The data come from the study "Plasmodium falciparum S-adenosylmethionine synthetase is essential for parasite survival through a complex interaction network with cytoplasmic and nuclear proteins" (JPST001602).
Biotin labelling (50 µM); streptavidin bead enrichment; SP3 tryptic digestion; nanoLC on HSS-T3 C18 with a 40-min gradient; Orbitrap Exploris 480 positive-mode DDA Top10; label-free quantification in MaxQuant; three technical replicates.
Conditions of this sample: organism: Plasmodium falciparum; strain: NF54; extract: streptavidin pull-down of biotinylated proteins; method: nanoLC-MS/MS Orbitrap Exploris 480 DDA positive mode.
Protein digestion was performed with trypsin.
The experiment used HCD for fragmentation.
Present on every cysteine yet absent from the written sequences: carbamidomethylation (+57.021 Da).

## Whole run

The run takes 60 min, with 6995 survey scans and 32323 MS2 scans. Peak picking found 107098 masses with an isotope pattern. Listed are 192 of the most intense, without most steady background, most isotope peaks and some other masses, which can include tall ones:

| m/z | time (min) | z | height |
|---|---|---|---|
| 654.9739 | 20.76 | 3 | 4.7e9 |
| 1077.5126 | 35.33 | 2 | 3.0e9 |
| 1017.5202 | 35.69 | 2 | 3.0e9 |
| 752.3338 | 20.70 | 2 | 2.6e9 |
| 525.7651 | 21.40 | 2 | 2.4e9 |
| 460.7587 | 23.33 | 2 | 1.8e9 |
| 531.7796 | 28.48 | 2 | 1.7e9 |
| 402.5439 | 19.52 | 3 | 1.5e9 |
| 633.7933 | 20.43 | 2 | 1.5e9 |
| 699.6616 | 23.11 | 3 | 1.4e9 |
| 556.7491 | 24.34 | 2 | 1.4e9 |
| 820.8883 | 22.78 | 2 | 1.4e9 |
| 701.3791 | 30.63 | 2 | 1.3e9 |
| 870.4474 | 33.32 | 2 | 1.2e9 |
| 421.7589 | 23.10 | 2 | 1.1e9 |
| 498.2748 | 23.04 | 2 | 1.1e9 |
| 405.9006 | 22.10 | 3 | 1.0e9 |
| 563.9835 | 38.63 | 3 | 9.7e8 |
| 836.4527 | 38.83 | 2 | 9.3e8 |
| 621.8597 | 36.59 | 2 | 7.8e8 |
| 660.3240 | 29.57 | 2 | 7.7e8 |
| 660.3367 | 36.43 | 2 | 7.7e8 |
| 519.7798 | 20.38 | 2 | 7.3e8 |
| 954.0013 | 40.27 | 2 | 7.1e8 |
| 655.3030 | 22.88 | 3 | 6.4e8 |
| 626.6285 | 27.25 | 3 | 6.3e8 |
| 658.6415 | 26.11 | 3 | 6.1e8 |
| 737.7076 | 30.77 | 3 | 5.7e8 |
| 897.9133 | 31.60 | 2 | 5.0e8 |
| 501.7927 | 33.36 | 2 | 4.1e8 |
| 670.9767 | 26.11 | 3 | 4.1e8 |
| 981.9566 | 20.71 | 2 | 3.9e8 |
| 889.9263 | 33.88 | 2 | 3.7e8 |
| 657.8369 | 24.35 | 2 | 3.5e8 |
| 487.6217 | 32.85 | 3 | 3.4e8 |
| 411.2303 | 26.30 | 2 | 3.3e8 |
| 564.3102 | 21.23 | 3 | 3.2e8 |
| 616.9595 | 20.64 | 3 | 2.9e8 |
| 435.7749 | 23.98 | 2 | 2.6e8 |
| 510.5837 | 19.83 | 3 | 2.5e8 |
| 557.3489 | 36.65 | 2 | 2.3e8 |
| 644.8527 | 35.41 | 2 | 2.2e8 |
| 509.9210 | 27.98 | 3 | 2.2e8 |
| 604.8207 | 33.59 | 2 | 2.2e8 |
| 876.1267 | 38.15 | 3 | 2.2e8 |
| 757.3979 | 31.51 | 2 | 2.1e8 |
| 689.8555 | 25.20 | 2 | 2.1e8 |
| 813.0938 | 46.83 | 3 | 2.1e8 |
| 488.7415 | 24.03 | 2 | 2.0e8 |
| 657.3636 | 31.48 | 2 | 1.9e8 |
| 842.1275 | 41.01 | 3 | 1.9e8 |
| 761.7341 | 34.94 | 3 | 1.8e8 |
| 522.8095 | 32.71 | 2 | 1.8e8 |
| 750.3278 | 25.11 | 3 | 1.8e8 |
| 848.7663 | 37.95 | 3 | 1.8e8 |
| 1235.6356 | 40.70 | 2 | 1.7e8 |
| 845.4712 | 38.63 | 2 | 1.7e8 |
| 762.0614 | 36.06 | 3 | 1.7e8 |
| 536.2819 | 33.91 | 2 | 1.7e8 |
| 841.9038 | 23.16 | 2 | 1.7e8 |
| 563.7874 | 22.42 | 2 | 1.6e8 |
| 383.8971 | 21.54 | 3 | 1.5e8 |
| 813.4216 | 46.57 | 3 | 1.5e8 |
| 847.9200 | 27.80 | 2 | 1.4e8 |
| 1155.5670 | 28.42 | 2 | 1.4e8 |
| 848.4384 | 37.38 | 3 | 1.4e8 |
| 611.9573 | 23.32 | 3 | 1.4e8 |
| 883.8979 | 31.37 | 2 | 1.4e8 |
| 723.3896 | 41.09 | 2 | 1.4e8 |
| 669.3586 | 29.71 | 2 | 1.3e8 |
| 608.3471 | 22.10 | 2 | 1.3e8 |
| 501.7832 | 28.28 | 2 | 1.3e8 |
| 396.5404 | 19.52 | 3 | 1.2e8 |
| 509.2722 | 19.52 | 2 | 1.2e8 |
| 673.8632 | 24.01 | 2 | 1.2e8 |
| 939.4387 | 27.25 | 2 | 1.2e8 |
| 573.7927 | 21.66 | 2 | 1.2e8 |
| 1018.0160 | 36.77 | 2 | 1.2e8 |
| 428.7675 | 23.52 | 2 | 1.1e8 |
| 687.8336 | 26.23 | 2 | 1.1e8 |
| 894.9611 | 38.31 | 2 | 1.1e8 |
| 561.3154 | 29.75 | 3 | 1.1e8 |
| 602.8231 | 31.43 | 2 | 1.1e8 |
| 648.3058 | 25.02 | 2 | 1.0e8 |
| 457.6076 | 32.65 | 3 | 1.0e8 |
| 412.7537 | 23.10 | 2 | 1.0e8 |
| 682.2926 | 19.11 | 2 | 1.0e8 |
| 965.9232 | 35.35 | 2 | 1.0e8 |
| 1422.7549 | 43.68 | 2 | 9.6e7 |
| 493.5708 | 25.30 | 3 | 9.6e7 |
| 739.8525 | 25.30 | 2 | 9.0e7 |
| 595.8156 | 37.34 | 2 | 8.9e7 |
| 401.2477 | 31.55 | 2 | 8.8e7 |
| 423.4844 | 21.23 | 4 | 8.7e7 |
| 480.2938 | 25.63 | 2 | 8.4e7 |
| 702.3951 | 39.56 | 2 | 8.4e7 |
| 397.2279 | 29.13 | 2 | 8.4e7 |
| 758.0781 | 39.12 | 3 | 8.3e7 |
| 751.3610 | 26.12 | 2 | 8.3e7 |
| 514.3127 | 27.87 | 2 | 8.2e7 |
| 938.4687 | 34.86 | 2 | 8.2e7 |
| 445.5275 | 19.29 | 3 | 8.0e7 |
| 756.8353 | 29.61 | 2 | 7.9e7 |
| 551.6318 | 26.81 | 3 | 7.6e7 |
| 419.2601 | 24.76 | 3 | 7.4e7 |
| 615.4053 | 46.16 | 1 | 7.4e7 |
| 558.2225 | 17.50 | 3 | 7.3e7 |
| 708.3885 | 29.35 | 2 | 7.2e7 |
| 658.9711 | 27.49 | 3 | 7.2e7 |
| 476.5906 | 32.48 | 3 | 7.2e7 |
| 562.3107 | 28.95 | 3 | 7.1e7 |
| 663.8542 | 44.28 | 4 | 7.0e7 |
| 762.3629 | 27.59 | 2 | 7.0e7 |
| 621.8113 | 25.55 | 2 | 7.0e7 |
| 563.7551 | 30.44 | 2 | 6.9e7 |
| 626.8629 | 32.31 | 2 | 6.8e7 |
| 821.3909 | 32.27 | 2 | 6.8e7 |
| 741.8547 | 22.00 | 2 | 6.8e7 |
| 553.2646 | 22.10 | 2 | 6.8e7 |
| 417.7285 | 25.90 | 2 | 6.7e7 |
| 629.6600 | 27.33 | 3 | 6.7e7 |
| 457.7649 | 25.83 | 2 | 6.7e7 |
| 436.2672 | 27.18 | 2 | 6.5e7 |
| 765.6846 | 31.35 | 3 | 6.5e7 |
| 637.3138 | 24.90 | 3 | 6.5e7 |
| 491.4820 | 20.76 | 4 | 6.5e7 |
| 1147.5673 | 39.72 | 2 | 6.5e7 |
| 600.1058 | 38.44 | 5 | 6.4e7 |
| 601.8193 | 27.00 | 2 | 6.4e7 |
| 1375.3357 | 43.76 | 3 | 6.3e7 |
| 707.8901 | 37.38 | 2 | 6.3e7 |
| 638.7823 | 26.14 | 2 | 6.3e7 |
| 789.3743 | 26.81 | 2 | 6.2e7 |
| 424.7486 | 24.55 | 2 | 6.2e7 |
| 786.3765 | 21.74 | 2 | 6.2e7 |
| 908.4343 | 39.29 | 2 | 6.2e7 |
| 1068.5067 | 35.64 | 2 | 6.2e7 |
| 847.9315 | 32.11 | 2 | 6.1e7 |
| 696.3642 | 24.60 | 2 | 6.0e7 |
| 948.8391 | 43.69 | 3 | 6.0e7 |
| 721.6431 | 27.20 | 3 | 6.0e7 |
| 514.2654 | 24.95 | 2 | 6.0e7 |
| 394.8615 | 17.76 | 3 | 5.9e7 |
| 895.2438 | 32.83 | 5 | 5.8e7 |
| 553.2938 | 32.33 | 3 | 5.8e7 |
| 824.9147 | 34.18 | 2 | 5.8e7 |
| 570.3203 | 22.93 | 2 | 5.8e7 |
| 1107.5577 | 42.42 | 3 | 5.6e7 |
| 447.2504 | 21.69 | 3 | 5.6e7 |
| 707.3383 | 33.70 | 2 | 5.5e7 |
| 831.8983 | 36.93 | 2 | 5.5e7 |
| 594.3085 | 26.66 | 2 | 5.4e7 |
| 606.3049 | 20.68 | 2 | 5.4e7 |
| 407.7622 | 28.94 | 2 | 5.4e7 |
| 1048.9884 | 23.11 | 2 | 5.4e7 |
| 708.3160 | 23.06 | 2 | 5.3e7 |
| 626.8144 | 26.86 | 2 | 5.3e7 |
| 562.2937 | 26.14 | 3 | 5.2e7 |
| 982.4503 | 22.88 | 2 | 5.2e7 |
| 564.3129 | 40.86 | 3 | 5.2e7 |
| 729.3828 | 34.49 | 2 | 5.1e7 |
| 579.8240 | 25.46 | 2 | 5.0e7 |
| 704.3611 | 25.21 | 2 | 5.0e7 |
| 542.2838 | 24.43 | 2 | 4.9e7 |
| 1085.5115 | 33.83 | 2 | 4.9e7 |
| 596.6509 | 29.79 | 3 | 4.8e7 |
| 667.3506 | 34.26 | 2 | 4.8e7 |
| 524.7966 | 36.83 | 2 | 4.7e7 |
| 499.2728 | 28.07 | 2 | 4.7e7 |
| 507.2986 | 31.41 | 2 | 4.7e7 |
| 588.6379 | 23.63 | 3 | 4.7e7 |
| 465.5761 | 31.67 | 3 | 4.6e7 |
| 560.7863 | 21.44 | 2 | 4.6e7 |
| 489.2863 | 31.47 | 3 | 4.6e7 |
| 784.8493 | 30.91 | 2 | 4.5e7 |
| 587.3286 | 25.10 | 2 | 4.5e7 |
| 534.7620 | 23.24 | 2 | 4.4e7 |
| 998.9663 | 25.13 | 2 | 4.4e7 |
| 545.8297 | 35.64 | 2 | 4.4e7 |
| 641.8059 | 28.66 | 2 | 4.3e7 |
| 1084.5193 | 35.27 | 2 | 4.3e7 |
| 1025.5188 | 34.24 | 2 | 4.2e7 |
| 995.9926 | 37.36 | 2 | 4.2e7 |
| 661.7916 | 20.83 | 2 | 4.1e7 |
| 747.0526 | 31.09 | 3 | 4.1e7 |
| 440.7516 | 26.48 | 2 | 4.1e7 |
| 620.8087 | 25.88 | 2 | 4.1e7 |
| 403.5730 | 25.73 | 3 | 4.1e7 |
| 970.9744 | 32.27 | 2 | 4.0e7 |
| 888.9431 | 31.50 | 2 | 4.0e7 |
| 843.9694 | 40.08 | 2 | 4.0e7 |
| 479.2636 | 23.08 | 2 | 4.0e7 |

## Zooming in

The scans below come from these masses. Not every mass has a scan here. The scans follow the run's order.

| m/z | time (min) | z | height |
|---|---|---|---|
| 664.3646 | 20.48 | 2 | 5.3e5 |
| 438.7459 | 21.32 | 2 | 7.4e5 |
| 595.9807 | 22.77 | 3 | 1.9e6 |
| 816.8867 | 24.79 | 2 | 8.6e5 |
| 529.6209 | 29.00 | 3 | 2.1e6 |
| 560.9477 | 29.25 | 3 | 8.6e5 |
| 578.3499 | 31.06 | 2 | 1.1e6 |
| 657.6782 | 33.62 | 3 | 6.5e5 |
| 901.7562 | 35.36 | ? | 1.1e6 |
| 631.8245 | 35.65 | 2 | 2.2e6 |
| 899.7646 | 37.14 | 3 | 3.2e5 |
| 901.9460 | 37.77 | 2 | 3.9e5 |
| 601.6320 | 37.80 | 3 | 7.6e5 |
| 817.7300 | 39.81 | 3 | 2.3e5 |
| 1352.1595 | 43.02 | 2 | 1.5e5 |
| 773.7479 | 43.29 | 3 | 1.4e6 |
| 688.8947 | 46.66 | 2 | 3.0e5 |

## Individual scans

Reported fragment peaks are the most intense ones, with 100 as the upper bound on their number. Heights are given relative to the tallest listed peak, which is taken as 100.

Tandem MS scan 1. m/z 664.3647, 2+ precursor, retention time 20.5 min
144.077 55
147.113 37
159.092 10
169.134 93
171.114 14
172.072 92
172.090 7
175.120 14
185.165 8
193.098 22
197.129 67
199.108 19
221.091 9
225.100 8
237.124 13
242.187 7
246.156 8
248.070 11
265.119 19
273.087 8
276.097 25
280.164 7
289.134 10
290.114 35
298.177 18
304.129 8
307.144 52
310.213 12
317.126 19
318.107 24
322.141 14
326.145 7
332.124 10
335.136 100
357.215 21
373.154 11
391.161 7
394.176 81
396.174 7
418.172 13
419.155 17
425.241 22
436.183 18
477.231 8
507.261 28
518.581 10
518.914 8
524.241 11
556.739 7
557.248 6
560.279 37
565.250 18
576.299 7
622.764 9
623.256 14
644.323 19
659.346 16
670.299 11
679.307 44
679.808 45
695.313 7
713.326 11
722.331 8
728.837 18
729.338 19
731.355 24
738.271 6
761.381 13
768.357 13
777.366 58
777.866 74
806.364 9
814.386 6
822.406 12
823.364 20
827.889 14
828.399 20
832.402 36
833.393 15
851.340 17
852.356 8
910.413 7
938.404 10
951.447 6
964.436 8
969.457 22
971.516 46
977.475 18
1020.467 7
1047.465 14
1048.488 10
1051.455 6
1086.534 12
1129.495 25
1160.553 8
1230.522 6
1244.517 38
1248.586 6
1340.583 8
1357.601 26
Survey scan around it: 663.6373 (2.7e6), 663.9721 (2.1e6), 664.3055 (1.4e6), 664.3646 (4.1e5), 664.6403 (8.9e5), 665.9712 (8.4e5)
Suggested sequence: KLDPIGQVNTDK, probability 90%
Matched peaks:
| m/z | ion |
|---|---|
| 971.516 | y9 |
| 147.113 | y1 |
| 357.215 | b3 |
| 761.381 | y7 |
| 1086.534 | y10 |
| 477.231 | y4 |
| 576.299 | y5 |
| 242.187 | b2 |
Likely co-fragmented peptide: NGYTPVLDCHTSHISCK, 3+, precursor 663.64. Ions: b2 172.072, y2 307.144, b3 335.136, y3 394.176, b4 436.183, y4 507.261, y5 644.323, y6 731.355, y7 832.402, y8 969.457, y9 1129.495, y10 1244.517, y11 1357.601

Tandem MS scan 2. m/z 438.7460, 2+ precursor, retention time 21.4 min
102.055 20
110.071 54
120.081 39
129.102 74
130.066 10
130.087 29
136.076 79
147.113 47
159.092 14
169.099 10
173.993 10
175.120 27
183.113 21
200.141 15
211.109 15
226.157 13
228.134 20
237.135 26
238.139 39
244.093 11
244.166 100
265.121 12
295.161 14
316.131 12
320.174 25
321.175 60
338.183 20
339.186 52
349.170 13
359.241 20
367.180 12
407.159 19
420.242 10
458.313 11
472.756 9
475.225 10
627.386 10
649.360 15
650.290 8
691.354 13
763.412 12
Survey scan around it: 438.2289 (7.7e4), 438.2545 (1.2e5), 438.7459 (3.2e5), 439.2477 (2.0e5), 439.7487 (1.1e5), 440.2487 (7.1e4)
Suggested sequence: LNEYIPK, probability 90%
Matched peaks:
| m/z | ion |
|---|---|
| 244.166 | y2 |
| 136.076 | imm Y |
| 129.102 | y1-18 |
| 147.113 | y1 |
| 130.087 | y1-17 |
| 228.134 | b2 |
| 102.055 | imm E |
| 407.159 | internal-NEY |
| 649.360 | y5 |
| 200.141 | a2 |
| 211.109 | b2-17 |
| 226.157 | y2-18 |
| 763.412 | y6 |

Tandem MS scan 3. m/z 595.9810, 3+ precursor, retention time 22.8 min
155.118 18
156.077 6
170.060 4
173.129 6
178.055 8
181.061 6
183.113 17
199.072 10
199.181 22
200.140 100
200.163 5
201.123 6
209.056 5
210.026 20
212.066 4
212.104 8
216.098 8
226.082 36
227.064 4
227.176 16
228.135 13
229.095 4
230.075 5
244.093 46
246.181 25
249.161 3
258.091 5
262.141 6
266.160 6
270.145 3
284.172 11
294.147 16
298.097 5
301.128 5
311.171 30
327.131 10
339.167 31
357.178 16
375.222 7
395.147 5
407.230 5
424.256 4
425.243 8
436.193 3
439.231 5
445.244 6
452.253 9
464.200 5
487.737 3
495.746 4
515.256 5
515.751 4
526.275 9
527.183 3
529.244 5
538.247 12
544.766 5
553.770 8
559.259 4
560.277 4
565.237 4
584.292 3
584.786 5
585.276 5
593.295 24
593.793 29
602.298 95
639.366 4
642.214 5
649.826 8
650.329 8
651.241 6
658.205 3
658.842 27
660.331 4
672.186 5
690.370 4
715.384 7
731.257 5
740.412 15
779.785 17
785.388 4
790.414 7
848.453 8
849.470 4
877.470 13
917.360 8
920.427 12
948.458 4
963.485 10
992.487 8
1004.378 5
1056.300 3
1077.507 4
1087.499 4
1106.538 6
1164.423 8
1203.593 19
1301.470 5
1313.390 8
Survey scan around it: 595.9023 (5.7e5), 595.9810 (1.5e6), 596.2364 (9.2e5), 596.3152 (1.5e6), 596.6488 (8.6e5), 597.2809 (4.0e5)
Suggested sequence: ENILLPNDHTINQHK, probability 99%
Matched peaks:
| m/z | ion |
|---|---|
| 200.140 | internal-NI-28 |
| 602.298 | y10(2+) |
| 244.093 | b2 |
| 226.082 | b2-18 |
| 339.167 | b3-18 |
| 593.793 | y10-17(2+) |
| 658.842 | y11(2+) |
| 593.295 | y10-18(2+) |
| 199.181 | internal-IL-28 |
| 1203.593 | y10 |
| 227.176 | internal-IL |
| 357.178 | b3 |
| 740.412 | y6 |
| 228.135 | internal-NI |
| 877.470 | y7 |
| 284.172 | y2 |
| 327.131 | internal-PND |
| 526.275 | y4 |
| 452.253 | b4-18 |
| 553.770 | y9(2+) |
| 216.098 | a2 |
| 650.329 | y11-17(2+) |
| 992.487 | y8 |
| 212.104 | internal-PN |
| 715.384 | y12(2+) |
| 266.160 | y2-18 |
| 1106.538 | y9 |
| 544.766 | y9-18(2+) |
| 439.231 | y7(2+) |
| 515.256 | b9-17(2+) |
| 565.237 | internal-PNDHT |
| 639.366 | y5 |
| 227.064 | b2-17 |

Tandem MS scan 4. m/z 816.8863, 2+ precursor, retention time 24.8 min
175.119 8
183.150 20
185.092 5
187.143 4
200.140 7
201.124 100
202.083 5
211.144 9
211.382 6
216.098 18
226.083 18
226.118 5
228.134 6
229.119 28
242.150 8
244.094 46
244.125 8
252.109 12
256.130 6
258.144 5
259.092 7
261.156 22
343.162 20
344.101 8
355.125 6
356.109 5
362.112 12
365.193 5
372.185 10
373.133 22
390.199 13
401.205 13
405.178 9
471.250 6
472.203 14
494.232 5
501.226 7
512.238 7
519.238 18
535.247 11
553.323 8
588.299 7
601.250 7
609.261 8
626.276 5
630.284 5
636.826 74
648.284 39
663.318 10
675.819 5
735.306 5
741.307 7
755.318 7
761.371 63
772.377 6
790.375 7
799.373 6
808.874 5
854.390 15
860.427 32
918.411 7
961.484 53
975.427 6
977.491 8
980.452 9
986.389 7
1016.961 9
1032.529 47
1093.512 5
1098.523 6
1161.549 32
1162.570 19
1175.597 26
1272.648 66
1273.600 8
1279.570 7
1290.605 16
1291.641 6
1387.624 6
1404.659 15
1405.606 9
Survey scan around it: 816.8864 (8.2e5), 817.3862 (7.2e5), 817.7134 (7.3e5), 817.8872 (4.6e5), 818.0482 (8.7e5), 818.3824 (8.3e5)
Suggested sequence: DINEEATVIEEENK, probability 99%
Matched peaks:
| m/z | ion |
|---|---|
| 201.124 | a2 |
| 761.371 | y6 |
| 961.484 | y8 |
| 1032.529 | y9 |
| 244.094 | internal-NE |
| 648.284 | y5 |
| 1161.549 | y10 |
| 860.427 | y7 |
| 229.119 | b2 |
| 261.156 | y2 |
| 373.133 | internal-NEE |
| 343.162 | b3 |
| 226.083 | internal-NE-18 |
| 216.098 | internal-NE-28 |
| 519.238 | y4 |
| 1290.605 | y11 |
| 854.390 | b8-18 |
| 1404.659 | y12 |
| 472.203 | b4 |
| 390.199 | y3 |
| 401.205 | internal-EATV |
| 372.185 | y3-18 |
| 244.125 | y2-17 |
| 1273.600 | y11-17 |
| 200.140 | internal-IN-28 |
| 259.092 | internal-EE |
| 755.318 | b7-18 |
| 601.250 | b5 |
| 501.226 | y4-18 |
| 1387.624 | y12-17 |
| 355.125 | internal-NEE-18 |
| 228.134 | internal-IN |
| 630.284 | y5-18 |

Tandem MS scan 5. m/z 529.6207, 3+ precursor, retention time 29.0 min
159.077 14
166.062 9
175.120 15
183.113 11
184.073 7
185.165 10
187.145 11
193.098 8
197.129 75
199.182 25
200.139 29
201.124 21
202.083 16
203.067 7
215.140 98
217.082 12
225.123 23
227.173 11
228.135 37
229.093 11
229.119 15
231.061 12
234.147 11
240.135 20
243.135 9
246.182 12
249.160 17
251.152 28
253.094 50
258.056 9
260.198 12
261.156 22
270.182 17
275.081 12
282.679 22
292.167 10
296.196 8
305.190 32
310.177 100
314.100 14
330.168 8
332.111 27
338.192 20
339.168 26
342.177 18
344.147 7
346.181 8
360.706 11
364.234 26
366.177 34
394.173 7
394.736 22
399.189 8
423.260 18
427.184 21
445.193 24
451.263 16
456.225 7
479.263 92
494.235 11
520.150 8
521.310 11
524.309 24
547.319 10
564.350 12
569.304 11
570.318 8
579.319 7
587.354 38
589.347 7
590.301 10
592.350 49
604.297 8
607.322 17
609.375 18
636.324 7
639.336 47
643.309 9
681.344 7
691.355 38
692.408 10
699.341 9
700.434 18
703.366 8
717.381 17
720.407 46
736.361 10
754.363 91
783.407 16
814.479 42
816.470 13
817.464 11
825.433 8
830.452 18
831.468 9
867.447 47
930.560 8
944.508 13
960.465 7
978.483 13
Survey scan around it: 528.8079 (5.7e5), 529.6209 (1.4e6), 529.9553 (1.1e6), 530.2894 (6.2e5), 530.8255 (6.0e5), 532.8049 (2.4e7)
Suggested sequence: ILHDIQLDDTIYK, probability 99%
Matched peaks:
| m/z | ion |
|---|---|
| 310.177 | y2 |
| 479.263 | b4 |
| 754.363 | y6 |
| 592.350 | b5 |
| 639.336 | y5 |
| 867.447 | y7 |
| 720.407 | b6 |
| 366.177 | internal-LHD |
| 332.111 | internal-DDT |
| 364.234 | b3 |
| 199.182 | a2 |
| 445.193 | internal-LDDT |
| 524.309 | y4 |
| 240.135 | b4(2+) |
| 423.260 | y3 |
| 314.100 | internal-DDT-18 |
| 978.483 | y8-17 |
| 816.470 | b7-17 |
| 564.350 | a5 |
| 360.706 | b6(2+) |
| 494.235 | internal-HDIQ |
| 227.173 | b2 |
| 692.408 | a6 |
| 292.167 | y2-18 |
| 736.361 | y6-18 |
| 330.168 | internal-DTI |
| 344.147 | internal-LDD |

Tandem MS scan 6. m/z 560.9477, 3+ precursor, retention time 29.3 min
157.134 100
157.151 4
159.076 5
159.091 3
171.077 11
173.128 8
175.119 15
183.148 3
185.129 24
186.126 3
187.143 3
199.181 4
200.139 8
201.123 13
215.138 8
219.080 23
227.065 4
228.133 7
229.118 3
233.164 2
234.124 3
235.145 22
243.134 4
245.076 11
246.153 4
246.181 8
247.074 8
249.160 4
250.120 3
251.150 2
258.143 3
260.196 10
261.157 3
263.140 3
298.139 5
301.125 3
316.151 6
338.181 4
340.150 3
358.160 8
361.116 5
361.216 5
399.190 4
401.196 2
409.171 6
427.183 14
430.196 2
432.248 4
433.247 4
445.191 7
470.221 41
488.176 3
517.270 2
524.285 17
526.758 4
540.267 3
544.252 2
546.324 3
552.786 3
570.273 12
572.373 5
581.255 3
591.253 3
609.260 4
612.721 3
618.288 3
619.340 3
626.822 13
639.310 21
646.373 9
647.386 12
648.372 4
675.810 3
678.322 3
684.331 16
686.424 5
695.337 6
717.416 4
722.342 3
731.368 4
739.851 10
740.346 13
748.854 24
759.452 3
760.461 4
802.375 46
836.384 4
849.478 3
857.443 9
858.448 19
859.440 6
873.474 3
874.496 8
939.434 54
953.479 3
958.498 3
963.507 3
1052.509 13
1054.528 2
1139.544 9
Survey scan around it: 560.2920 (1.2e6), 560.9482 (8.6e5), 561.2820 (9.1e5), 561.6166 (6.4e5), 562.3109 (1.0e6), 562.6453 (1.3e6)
Suggested sequence: ALEDLSIHYDYSVR, probability 99%
Matched peaks:
| m/z | ion |
|---|---|
| 157.134 | a2 |
| 939.434 | y7 |
| 802.375 | y6 |
| 470.221 | y7(2+) |
| 185.129 | b2 |
| 748.854 | y12(2+) |
| 639.310 | y5 |
| 524.285 | y4 |
| 684.331 | y11(2+) |
| 175.119 | y1 |
| 1052.509 | y8 |
| 626.822 | y10(2+) |
| 740.346 | y12-17(2+) |
| 201.123 | internal-LS |
| 570.273 | y9(2+) |
| 245.076 | internal-ED |
| 739.851 | y12-18(2+) |
| 1139.544 | y9 |
| 173.128 | internal-LS-28 |
| 358.160 | internal-LED |
| 215.138 | internal-LE-28 |
| 445.191 | internal-EDLS |
| 316.151 | internal-DLS |
| 361.216 | y3 |
| 298.139 | internal-DLS-18 |
| 227.065 | internal-ED-18 |
| 338.181 | internal-SIH |
| 526.758 | y8(2+) |
| 243.134 | internal-LE |
| 675.810 | y11-17(2+) |
| 340.150 | internal-LED-18 |
| 229.118 | internal-DL |
| 251.150 | internal-IH |

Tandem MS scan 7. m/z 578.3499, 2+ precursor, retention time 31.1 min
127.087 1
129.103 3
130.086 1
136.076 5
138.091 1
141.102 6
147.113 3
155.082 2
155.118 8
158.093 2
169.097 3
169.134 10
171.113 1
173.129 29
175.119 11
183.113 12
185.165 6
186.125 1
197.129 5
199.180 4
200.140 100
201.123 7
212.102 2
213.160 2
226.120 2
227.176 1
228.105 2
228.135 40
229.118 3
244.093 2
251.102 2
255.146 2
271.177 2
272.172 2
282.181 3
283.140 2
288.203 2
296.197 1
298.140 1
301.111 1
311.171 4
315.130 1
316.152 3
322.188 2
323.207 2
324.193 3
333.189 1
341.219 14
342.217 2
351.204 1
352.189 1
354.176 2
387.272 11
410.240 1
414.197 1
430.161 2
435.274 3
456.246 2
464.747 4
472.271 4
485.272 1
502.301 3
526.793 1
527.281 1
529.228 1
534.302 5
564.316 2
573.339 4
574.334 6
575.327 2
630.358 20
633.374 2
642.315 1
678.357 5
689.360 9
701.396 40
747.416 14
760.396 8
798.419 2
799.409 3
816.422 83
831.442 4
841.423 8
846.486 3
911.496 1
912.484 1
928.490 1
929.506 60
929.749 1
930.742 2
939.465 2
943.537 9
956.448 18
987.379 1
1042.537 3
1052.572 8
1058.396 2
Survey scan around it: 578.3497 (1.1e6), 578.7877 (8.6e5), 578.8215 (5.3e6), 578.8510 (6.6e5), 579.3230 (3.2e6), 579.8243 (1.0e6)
Suggested sequence: LVPVNVYVPR, probability 90%
Matched peaks:
| m/z | ion |
|---|---|
| 747.416 | y6 |
| 175.119 | y1 |
| 943.537 | y8 |
| 185.165 | a2 |
| 136.076 | imm Y |
| 534.302 | y4 |
| 472.271 | y8(2+) |
| 846.486 | y7 |
| 633.374 | y5 |
| 272.172 | y2 |
| 255.146 | y2-17 |
| 158.093 | y1-17 |
| 213.160 | b2 |
Likely co-fragmented peptide: NLIDAGADVLR, 2+, precursor 578.82. Ions: b2 228.135, y2 288.203, b3 341.219, y3 387.272, b4 456.246, y4 502.301, b5 527.281, y5 573.339, y6 630.358, y7 701.396, y8 816.422, y9 929.506

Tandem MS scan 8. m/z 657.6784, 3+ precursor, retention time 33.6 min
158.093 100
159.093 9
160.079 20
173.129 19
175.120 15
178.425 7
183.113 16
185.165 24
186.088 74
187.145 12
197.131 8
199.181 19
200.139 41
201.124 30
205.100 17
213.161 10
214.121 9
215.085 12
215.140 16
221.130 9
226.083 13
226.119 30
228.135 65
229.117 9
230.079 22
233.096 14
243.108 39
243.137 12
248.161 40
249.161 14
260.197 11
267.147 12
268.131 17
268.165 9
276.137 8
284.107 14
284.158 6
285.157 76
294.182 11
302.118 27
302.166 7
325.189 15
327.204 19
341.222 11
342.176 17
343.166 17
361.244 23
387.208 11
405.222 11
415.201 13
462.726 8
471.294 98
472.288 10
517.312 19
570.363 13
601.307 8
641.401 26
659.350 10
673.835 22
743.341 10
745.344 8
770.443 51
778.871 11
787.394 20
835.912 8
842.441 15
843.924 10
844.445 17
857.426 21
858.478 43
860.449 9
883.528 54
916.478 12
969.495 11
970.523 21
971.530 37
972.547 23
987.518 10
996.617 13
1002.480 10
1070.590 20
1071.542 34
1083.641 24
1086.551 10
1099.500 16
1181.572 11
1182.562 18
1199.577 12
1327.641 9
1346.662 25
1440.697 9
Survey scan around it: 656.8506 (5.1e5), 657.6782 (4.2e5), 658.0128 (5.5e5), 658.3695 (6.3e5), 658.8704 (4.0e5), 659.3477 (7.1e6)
Suggested sequence: NAVINIFQNDHNMVLTK, probability 99%
Matched peaks:
| m/z | ion |
|---|---|
| 158.093 | a2 |
| 285.157 | b3 |
| 186.088 | b2 |
| 248.161 | y2 |
| 1071.542 | y9 |
| 1346.662 | y11 |
| 361.244 | y3 |
| 673.835 | y11(2+) |
| 787.394 | y13(2+) |
| 327.204 | internal-VIN |
| 1182.562 | y10-17 |
| 268.131 | b3-17 |
| 842.441 | y7 |
| 1199.577 | y10 |
| 267.147 | b3-18 |
| 341.222 | internal-INI |
| 778.871 | y13-17(2+) |
| 1181.572 | y10-18 |
| 843.924 | y14(2+) |
Likely co-fragmented peptide: MTSILEAVPQVK, 2+, precursor 658.37. Ions: b2 233.096, y4 471.294, y5 570.363, y6 641.401, y7 770.443, y8 883.528, y10 1083.641

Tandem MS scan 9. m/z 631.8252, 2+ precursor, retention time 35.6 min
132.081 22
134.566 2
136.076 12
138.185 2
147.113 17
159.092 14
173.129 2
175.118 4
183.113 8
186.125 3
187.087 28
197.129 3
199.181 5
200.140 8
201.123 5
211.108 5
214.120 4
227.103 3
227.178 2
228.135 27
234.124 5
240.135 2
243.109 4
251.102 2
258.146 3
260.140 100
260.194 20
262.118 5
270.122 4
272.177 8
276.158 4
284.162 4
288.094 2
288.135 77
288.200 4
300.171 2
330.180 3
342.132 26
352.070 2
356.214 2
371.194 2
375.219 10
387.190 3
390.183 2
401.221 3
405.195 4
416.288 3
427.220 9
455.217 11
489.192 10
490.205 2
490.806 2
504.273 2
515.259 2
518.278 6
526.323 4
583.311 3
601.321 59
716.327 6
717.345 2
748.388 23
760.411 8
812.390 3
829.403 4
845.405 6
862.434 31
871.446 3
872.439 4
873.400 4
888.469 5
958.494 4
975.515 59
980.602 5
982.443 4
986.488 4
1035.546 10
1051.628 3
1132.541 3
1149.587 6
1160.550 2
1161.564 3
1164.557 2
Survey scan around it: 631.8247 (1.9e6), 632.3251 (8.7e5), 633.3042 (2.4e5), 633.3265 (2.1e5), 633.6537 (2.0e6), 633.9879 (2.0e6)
Suggested sequence: TWLNFPEDIK, probability 99%
Matched peaks:
| m/z | ion |
|---|---|
| 260.140 | a2 |
| 288.135 | b2 |
| 601.321 | y5 |
| 975.515 | y8 |
| 862.434 | y7 |
| 228.135 | internal-LN |
| 342.132 | internal-PED |
| 748.388 | y6 |
| 260.194 | y2 |
| 147.113 | y1 |
| 159.092 | imm W |
| 455.217 | internal-PEDI |
| 375.219 | y3 |
| 272.177 | internal-WL-28 |
| 200.140 | internal-LN-28 |
| 845.405 | y7-17 |
| 234.124 | internal-NF-28 |
| 262.118 | internal-NF |
| 270.122 | b2-18 |
| 958.494 | y8-17 |
| 401.221 | b3 |
| 227.103 | internal-PE |
| 583.311 | y5-18 |
| 300.171 | internal-WL |
| 515.259 | b4 |
| 504.273 | y4 |

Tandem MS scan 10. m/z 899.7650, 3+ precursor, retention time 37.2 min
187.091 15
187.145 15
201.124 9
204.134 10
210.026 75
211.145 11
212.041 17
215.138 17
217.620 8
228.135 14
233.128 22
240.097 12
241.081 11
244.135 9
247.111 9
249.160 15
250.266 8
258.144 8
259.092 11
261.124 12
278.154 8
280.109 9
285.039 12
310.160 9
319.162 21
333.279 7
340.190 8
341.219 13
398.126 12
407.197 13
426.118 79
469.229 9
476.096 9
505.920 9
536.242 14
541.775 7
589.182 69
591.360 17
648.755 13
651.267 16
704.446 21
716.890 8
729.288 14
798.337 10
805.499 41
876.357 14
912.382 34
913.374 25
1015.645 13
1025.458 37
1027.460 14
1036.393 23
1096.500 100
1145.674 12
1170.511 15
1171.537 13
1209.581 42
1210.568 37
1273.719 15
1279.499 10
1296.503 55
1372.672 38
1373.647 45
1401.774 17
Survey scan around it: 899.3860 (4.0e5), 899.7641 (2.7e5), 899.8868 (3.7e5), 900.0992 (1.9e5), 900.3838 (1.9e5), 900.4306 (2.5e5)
Suggested sequence: LNLLHITPIEEQPYCFCSYN[+0.9840]GK, probability 98%
Matched peaks:
| m/z | ion |
|---|---|
| 1296.503 | y10 |
| 805.499 | b7 |
| 1036.393 | y8 |
| 319.162 | y3 |
| 704.446 | b6 |
| 591.360 | b5 |
| 1401.774 | b12 |
| 1170.511 | y19-17(2+) |
| 1273.719 | b11 |
| 228.135 | b2 |
| 729.288 | y6 |
| 876.357 | y7 |
| 648.755 | y10(2+) |
| 341.219 | b3 |
| 204.134 | y2 |
| 469.229 | internal-PIEE |
| 340.190 | internal-PIE |

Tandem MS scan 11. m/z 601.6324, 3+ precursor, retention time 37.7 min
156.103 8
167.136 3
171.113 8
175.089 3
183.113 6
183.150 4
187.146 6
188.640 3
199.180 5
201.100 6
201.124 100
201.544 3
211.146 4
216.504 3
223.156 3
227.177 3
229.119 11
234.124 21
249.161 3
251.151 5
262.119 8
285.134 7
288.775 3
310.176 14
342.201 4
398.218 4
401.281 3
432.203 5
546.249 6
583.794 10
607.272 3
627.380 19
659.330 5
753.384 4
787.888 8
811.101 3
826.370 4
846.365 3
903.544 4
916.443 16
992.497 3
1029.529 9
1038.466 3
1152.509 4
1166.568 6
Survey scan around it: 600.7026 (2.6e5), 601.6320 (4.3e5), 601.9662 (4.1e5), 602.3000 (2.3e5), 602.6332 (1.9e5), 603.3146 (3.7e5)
Suggested sequence: DINFFHIYESNIYK, probability 90%
Matched peaks:
| m/z | ion |
|---|---|
| 201.124 | a2 |
| 234.124 | internal-NF-28 |
| 916.443 | y7 |
| 310.176 | y2 |
| 229.119 | b2 |
| 583.794 | y9(2+) |
| 1029.529 | y8 |
| 787.888 | y12(2+) |
| 262.119 | internal-NF |
| 285.134 | internal-FH |
| 546.249 | internal-NFFH |
| 251.151 | internal-HI |
| 432.203 | internal-FFH |
| 753.384 | y6 |
| 398.218 | internal-FHI |
| 223.156 | internal-HI-28 |

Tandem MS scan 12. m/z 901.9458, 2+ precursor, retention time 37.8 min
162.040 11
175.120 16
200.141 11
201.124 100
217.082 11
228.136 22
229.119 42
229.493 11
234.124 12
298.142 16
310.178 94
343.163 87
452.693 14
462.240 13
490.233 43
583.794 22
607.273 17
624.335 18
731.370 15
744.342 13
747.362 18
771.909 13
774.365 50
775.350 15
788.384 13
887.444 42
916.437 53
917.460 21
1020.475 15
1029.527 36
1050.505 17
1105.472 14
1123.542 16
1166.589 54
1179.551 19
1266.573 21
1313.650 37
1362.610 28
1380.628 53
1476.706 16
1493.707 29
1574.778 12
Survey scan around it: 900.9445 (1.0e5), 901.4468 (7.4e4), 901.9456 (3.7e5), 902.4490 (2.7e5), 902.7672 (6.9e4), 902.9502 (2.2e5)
Same neutral mass as scan 11, at another charge and at about the same time. The peaks in common include that scan's b2, y2, y7, y8 and y9(2+).
Suggested sequence: DINFFHIYESNIYK, probability 99%
Matched peaks:
| m/z | ion |
|---|---|
| 201.124 | a2 |
| 310.178 | y2 |
| 343.163 | b3 |
| 1166.589 | y9 |
| 916.437 | y7 |
| 1380.628 | b11 |
| 774.365 | b6 |
| 490.233 | b4 |
| 229.119 | b2 |
| 887.444 | b7 |
| 1313.650 | y10 |
| 1029.527 | y8 |
| 1493.707 | b12 |
| 1362.610 | b11-18 |
| 583.794 | y9(2+) |
| 228.136 | internal-IN |
| 1266.573 | b10 |
| 1179.551 | b9 |
| 624.335 | y5 |
| 747.362 | b12(2+) |
| 1050.505 | b8 |
| 1476.706 | b12-17 |
| 462.240 | a4 |
| 1574.778 | y12 |
| 200.141 | internal-IN-28 |
| 217.082 | internal-ES |

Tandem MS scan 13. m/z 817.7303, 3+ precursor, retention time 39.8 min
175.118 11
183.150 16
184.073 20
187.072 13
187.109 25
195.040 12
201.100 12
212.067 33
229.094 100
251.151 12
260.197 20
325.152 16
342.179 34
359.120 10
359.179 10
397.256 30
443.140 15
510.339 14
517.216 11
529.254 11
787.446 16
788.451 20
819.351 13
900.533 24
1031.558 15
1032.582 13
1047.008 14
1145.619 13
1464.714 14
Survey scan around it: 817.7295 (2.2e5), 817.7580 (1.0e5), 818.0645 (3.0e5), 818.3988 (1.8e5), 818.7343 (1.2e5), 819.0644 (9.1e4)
Suggested sequence: NNIQDDTYDLNNMLNYIHIK, probability 90%
Matched peaks:
| m/z | ion |
|---|---|
| 229.094 | b2 |
| 342.179 | b3 |
| 212.067 | b2-17 |
| 397.256 | y3 |
| 900.533 | y7 |
| 260.197 | y2 |
| 325.152 | b3-17 |
| 787.446 | y6 |
| 1031.558 | y8 |
| 510.339 | y4 |
| 1145.619 | y9 |
| 251.151 | internal-IH |
| 201.100 | a2 |
| 359.120 | internal-QDD |

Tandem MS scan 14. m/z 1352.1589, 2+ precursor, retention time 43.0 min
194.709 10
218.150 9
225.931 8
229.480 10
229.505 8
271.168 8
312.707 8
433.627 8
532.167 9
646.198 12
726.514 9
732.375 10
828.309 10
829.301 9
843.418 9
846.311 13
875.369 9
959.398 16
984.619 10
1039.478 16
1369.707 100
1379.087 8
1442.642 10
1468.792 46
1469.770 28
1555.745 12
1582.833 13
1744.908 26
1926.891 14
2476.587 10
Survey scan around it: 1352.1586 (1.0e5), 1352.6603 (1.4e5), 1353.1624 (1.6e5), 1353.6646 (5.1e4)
Suggested sequence: SINDADDDIYIVPTIQSSFYDIAK, probability 90%
Matched peaks:
| m/z | ion |
|---|---|
| 1369.707 | y12 |
| 1468.792 | y13 |
| 1744.908 | y15 |
| 959.398 | b9 |
| 846.311 | b8 |
| 828.309 | b8-18 |
| 843.418 | y7 |
| 218.150 | y2 |
| 829.301 | b8-17 |

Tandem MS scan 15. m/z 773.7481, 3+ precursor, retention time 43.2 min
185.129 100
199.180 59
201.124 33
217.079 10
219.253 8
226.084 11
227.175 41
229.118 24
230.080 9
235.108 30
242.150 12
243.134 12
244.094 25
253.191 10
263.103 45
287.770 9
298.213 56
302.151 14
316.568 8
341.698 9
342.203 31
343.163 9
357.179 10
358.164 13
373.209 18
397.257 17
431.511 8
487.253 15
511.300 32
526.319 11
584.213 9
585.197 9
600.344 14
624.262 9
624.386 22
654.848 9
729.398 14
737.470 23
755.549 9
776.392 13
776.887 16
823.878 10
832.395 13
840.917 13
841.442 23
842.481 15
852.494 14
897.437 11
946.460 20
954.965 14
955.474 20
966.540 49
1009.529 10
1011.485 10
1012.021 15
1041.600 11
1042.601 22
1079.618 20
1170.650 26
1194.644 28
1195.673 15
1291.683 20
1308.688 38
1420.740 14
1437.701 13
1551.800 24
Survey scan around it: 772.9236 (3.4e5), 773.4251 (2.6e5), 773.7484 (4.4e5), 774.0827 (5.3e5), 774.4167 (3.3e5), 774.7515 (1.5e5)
Suggested sequence: ALIIDLENENDINDLINHLK, probability 99%
Matched peaks:
| m/z | ion |
|---|---|
| 185.129 | b2 |
| 199.180 | internal-LI-28 |
| 298.213 | b3 |
| 966.540 | y8 |
| 227.175 | internal-LI |
| 1308.688 | y11 |
| 201.124 | internal-ID-28 |
| 511.300 | y4 |
| 342.203 | internal-IID |
| 1194.644 | y10 |
| 244.094 | internal-EN |
| 229.118 | internal-ID |
| 1551.800 | y13 |
| 737.470 | y6 |
| 624.386 | y5 |
| 1079.618 | y9 |
| 1291.683 | y11-17 |
| 955.474 | y16(2+) iso1 |
| 946.460 | y16-17(2+) |
| 397.257 | y3 |
| 776.887 | y13(2+) iso1 |
| 852.494 | y7 |
| 954.965 | y16(2+) |
| 832.395 | y14-17(2+) |
| 358.164 | internal-DLE |
| 776.392 | y13(2+) |
| 840.917 | y14(2+) |
| 243.134 | internal-LE |
| 226.084 | internal-EN-18 |
| 526.319 | b5 |
| 357.179 | internal-LEN |
| 343.163 | internal-NDI |
| 654.848 | y11(2+) |

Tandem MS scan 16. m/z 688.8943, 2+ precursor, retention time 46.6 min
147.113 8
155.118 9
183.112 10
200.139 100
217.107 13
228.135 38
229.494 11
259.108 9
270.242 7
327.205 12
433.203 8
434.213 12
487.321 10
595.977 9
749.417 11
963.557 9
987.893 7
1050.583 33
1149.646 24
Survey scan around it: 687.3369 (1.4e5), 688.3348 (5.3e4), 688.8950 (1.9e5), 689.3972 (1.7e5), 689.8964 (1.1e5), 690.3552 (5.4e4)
Suggested sequence: NIVSTLFDNILK, probability 99%
Matched peaks:
| m/z | ion |
|---|---|
| 200.139 | a2 |
| 228.135 | b2 |
| 1050.583 | y9 |
| 1149.646 | y10 |
| 327.205 | b3 |
| 749.417 | y6 |
| 487.321 | y4 |
| 963.557 | y8 |
| 147.113 | y1 |

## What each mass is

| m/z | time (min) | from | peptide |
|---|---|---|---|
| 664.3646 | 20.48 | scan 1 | KLDPIGQVNTDK |
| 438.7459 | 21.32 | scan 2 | LNEYIPK |
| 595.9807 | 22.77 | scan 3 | ENILLPNDHTINQHK |
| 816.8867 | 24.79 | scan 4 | DINEEATVIEEENK |
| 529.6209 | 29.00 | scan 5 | ILHDIQLDDTIYK |
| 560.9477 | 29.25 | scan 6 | ALEDLSIHYDYSVR |
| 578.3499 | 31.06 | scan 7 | LVPVNVYVPR |
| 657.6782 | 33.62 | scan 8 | NAVINIFQNDHNMVLTK |
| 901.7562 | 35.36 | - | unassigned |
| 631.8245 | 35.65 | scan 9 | TWLNFPEDIK |
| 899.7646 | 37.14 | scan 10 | LNLLHITPIEEQPYCFCSYN[+0.9840]GK |
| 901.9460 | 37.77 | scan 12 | DINFFHIYESNIYK |
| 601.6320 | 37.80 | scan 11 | DINFFHIYESNIYK |
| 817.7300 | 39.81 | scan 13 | NNIQDDTYDLNNMLNYIHIK |
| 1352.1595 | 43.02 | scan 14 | SINDADDDIYIVPTIQSSFYDIAK |
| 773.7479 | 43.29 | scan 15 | ALIIDLENENDINDLINHLK |
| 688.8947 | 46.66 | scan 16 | NIVSTLFDNILK |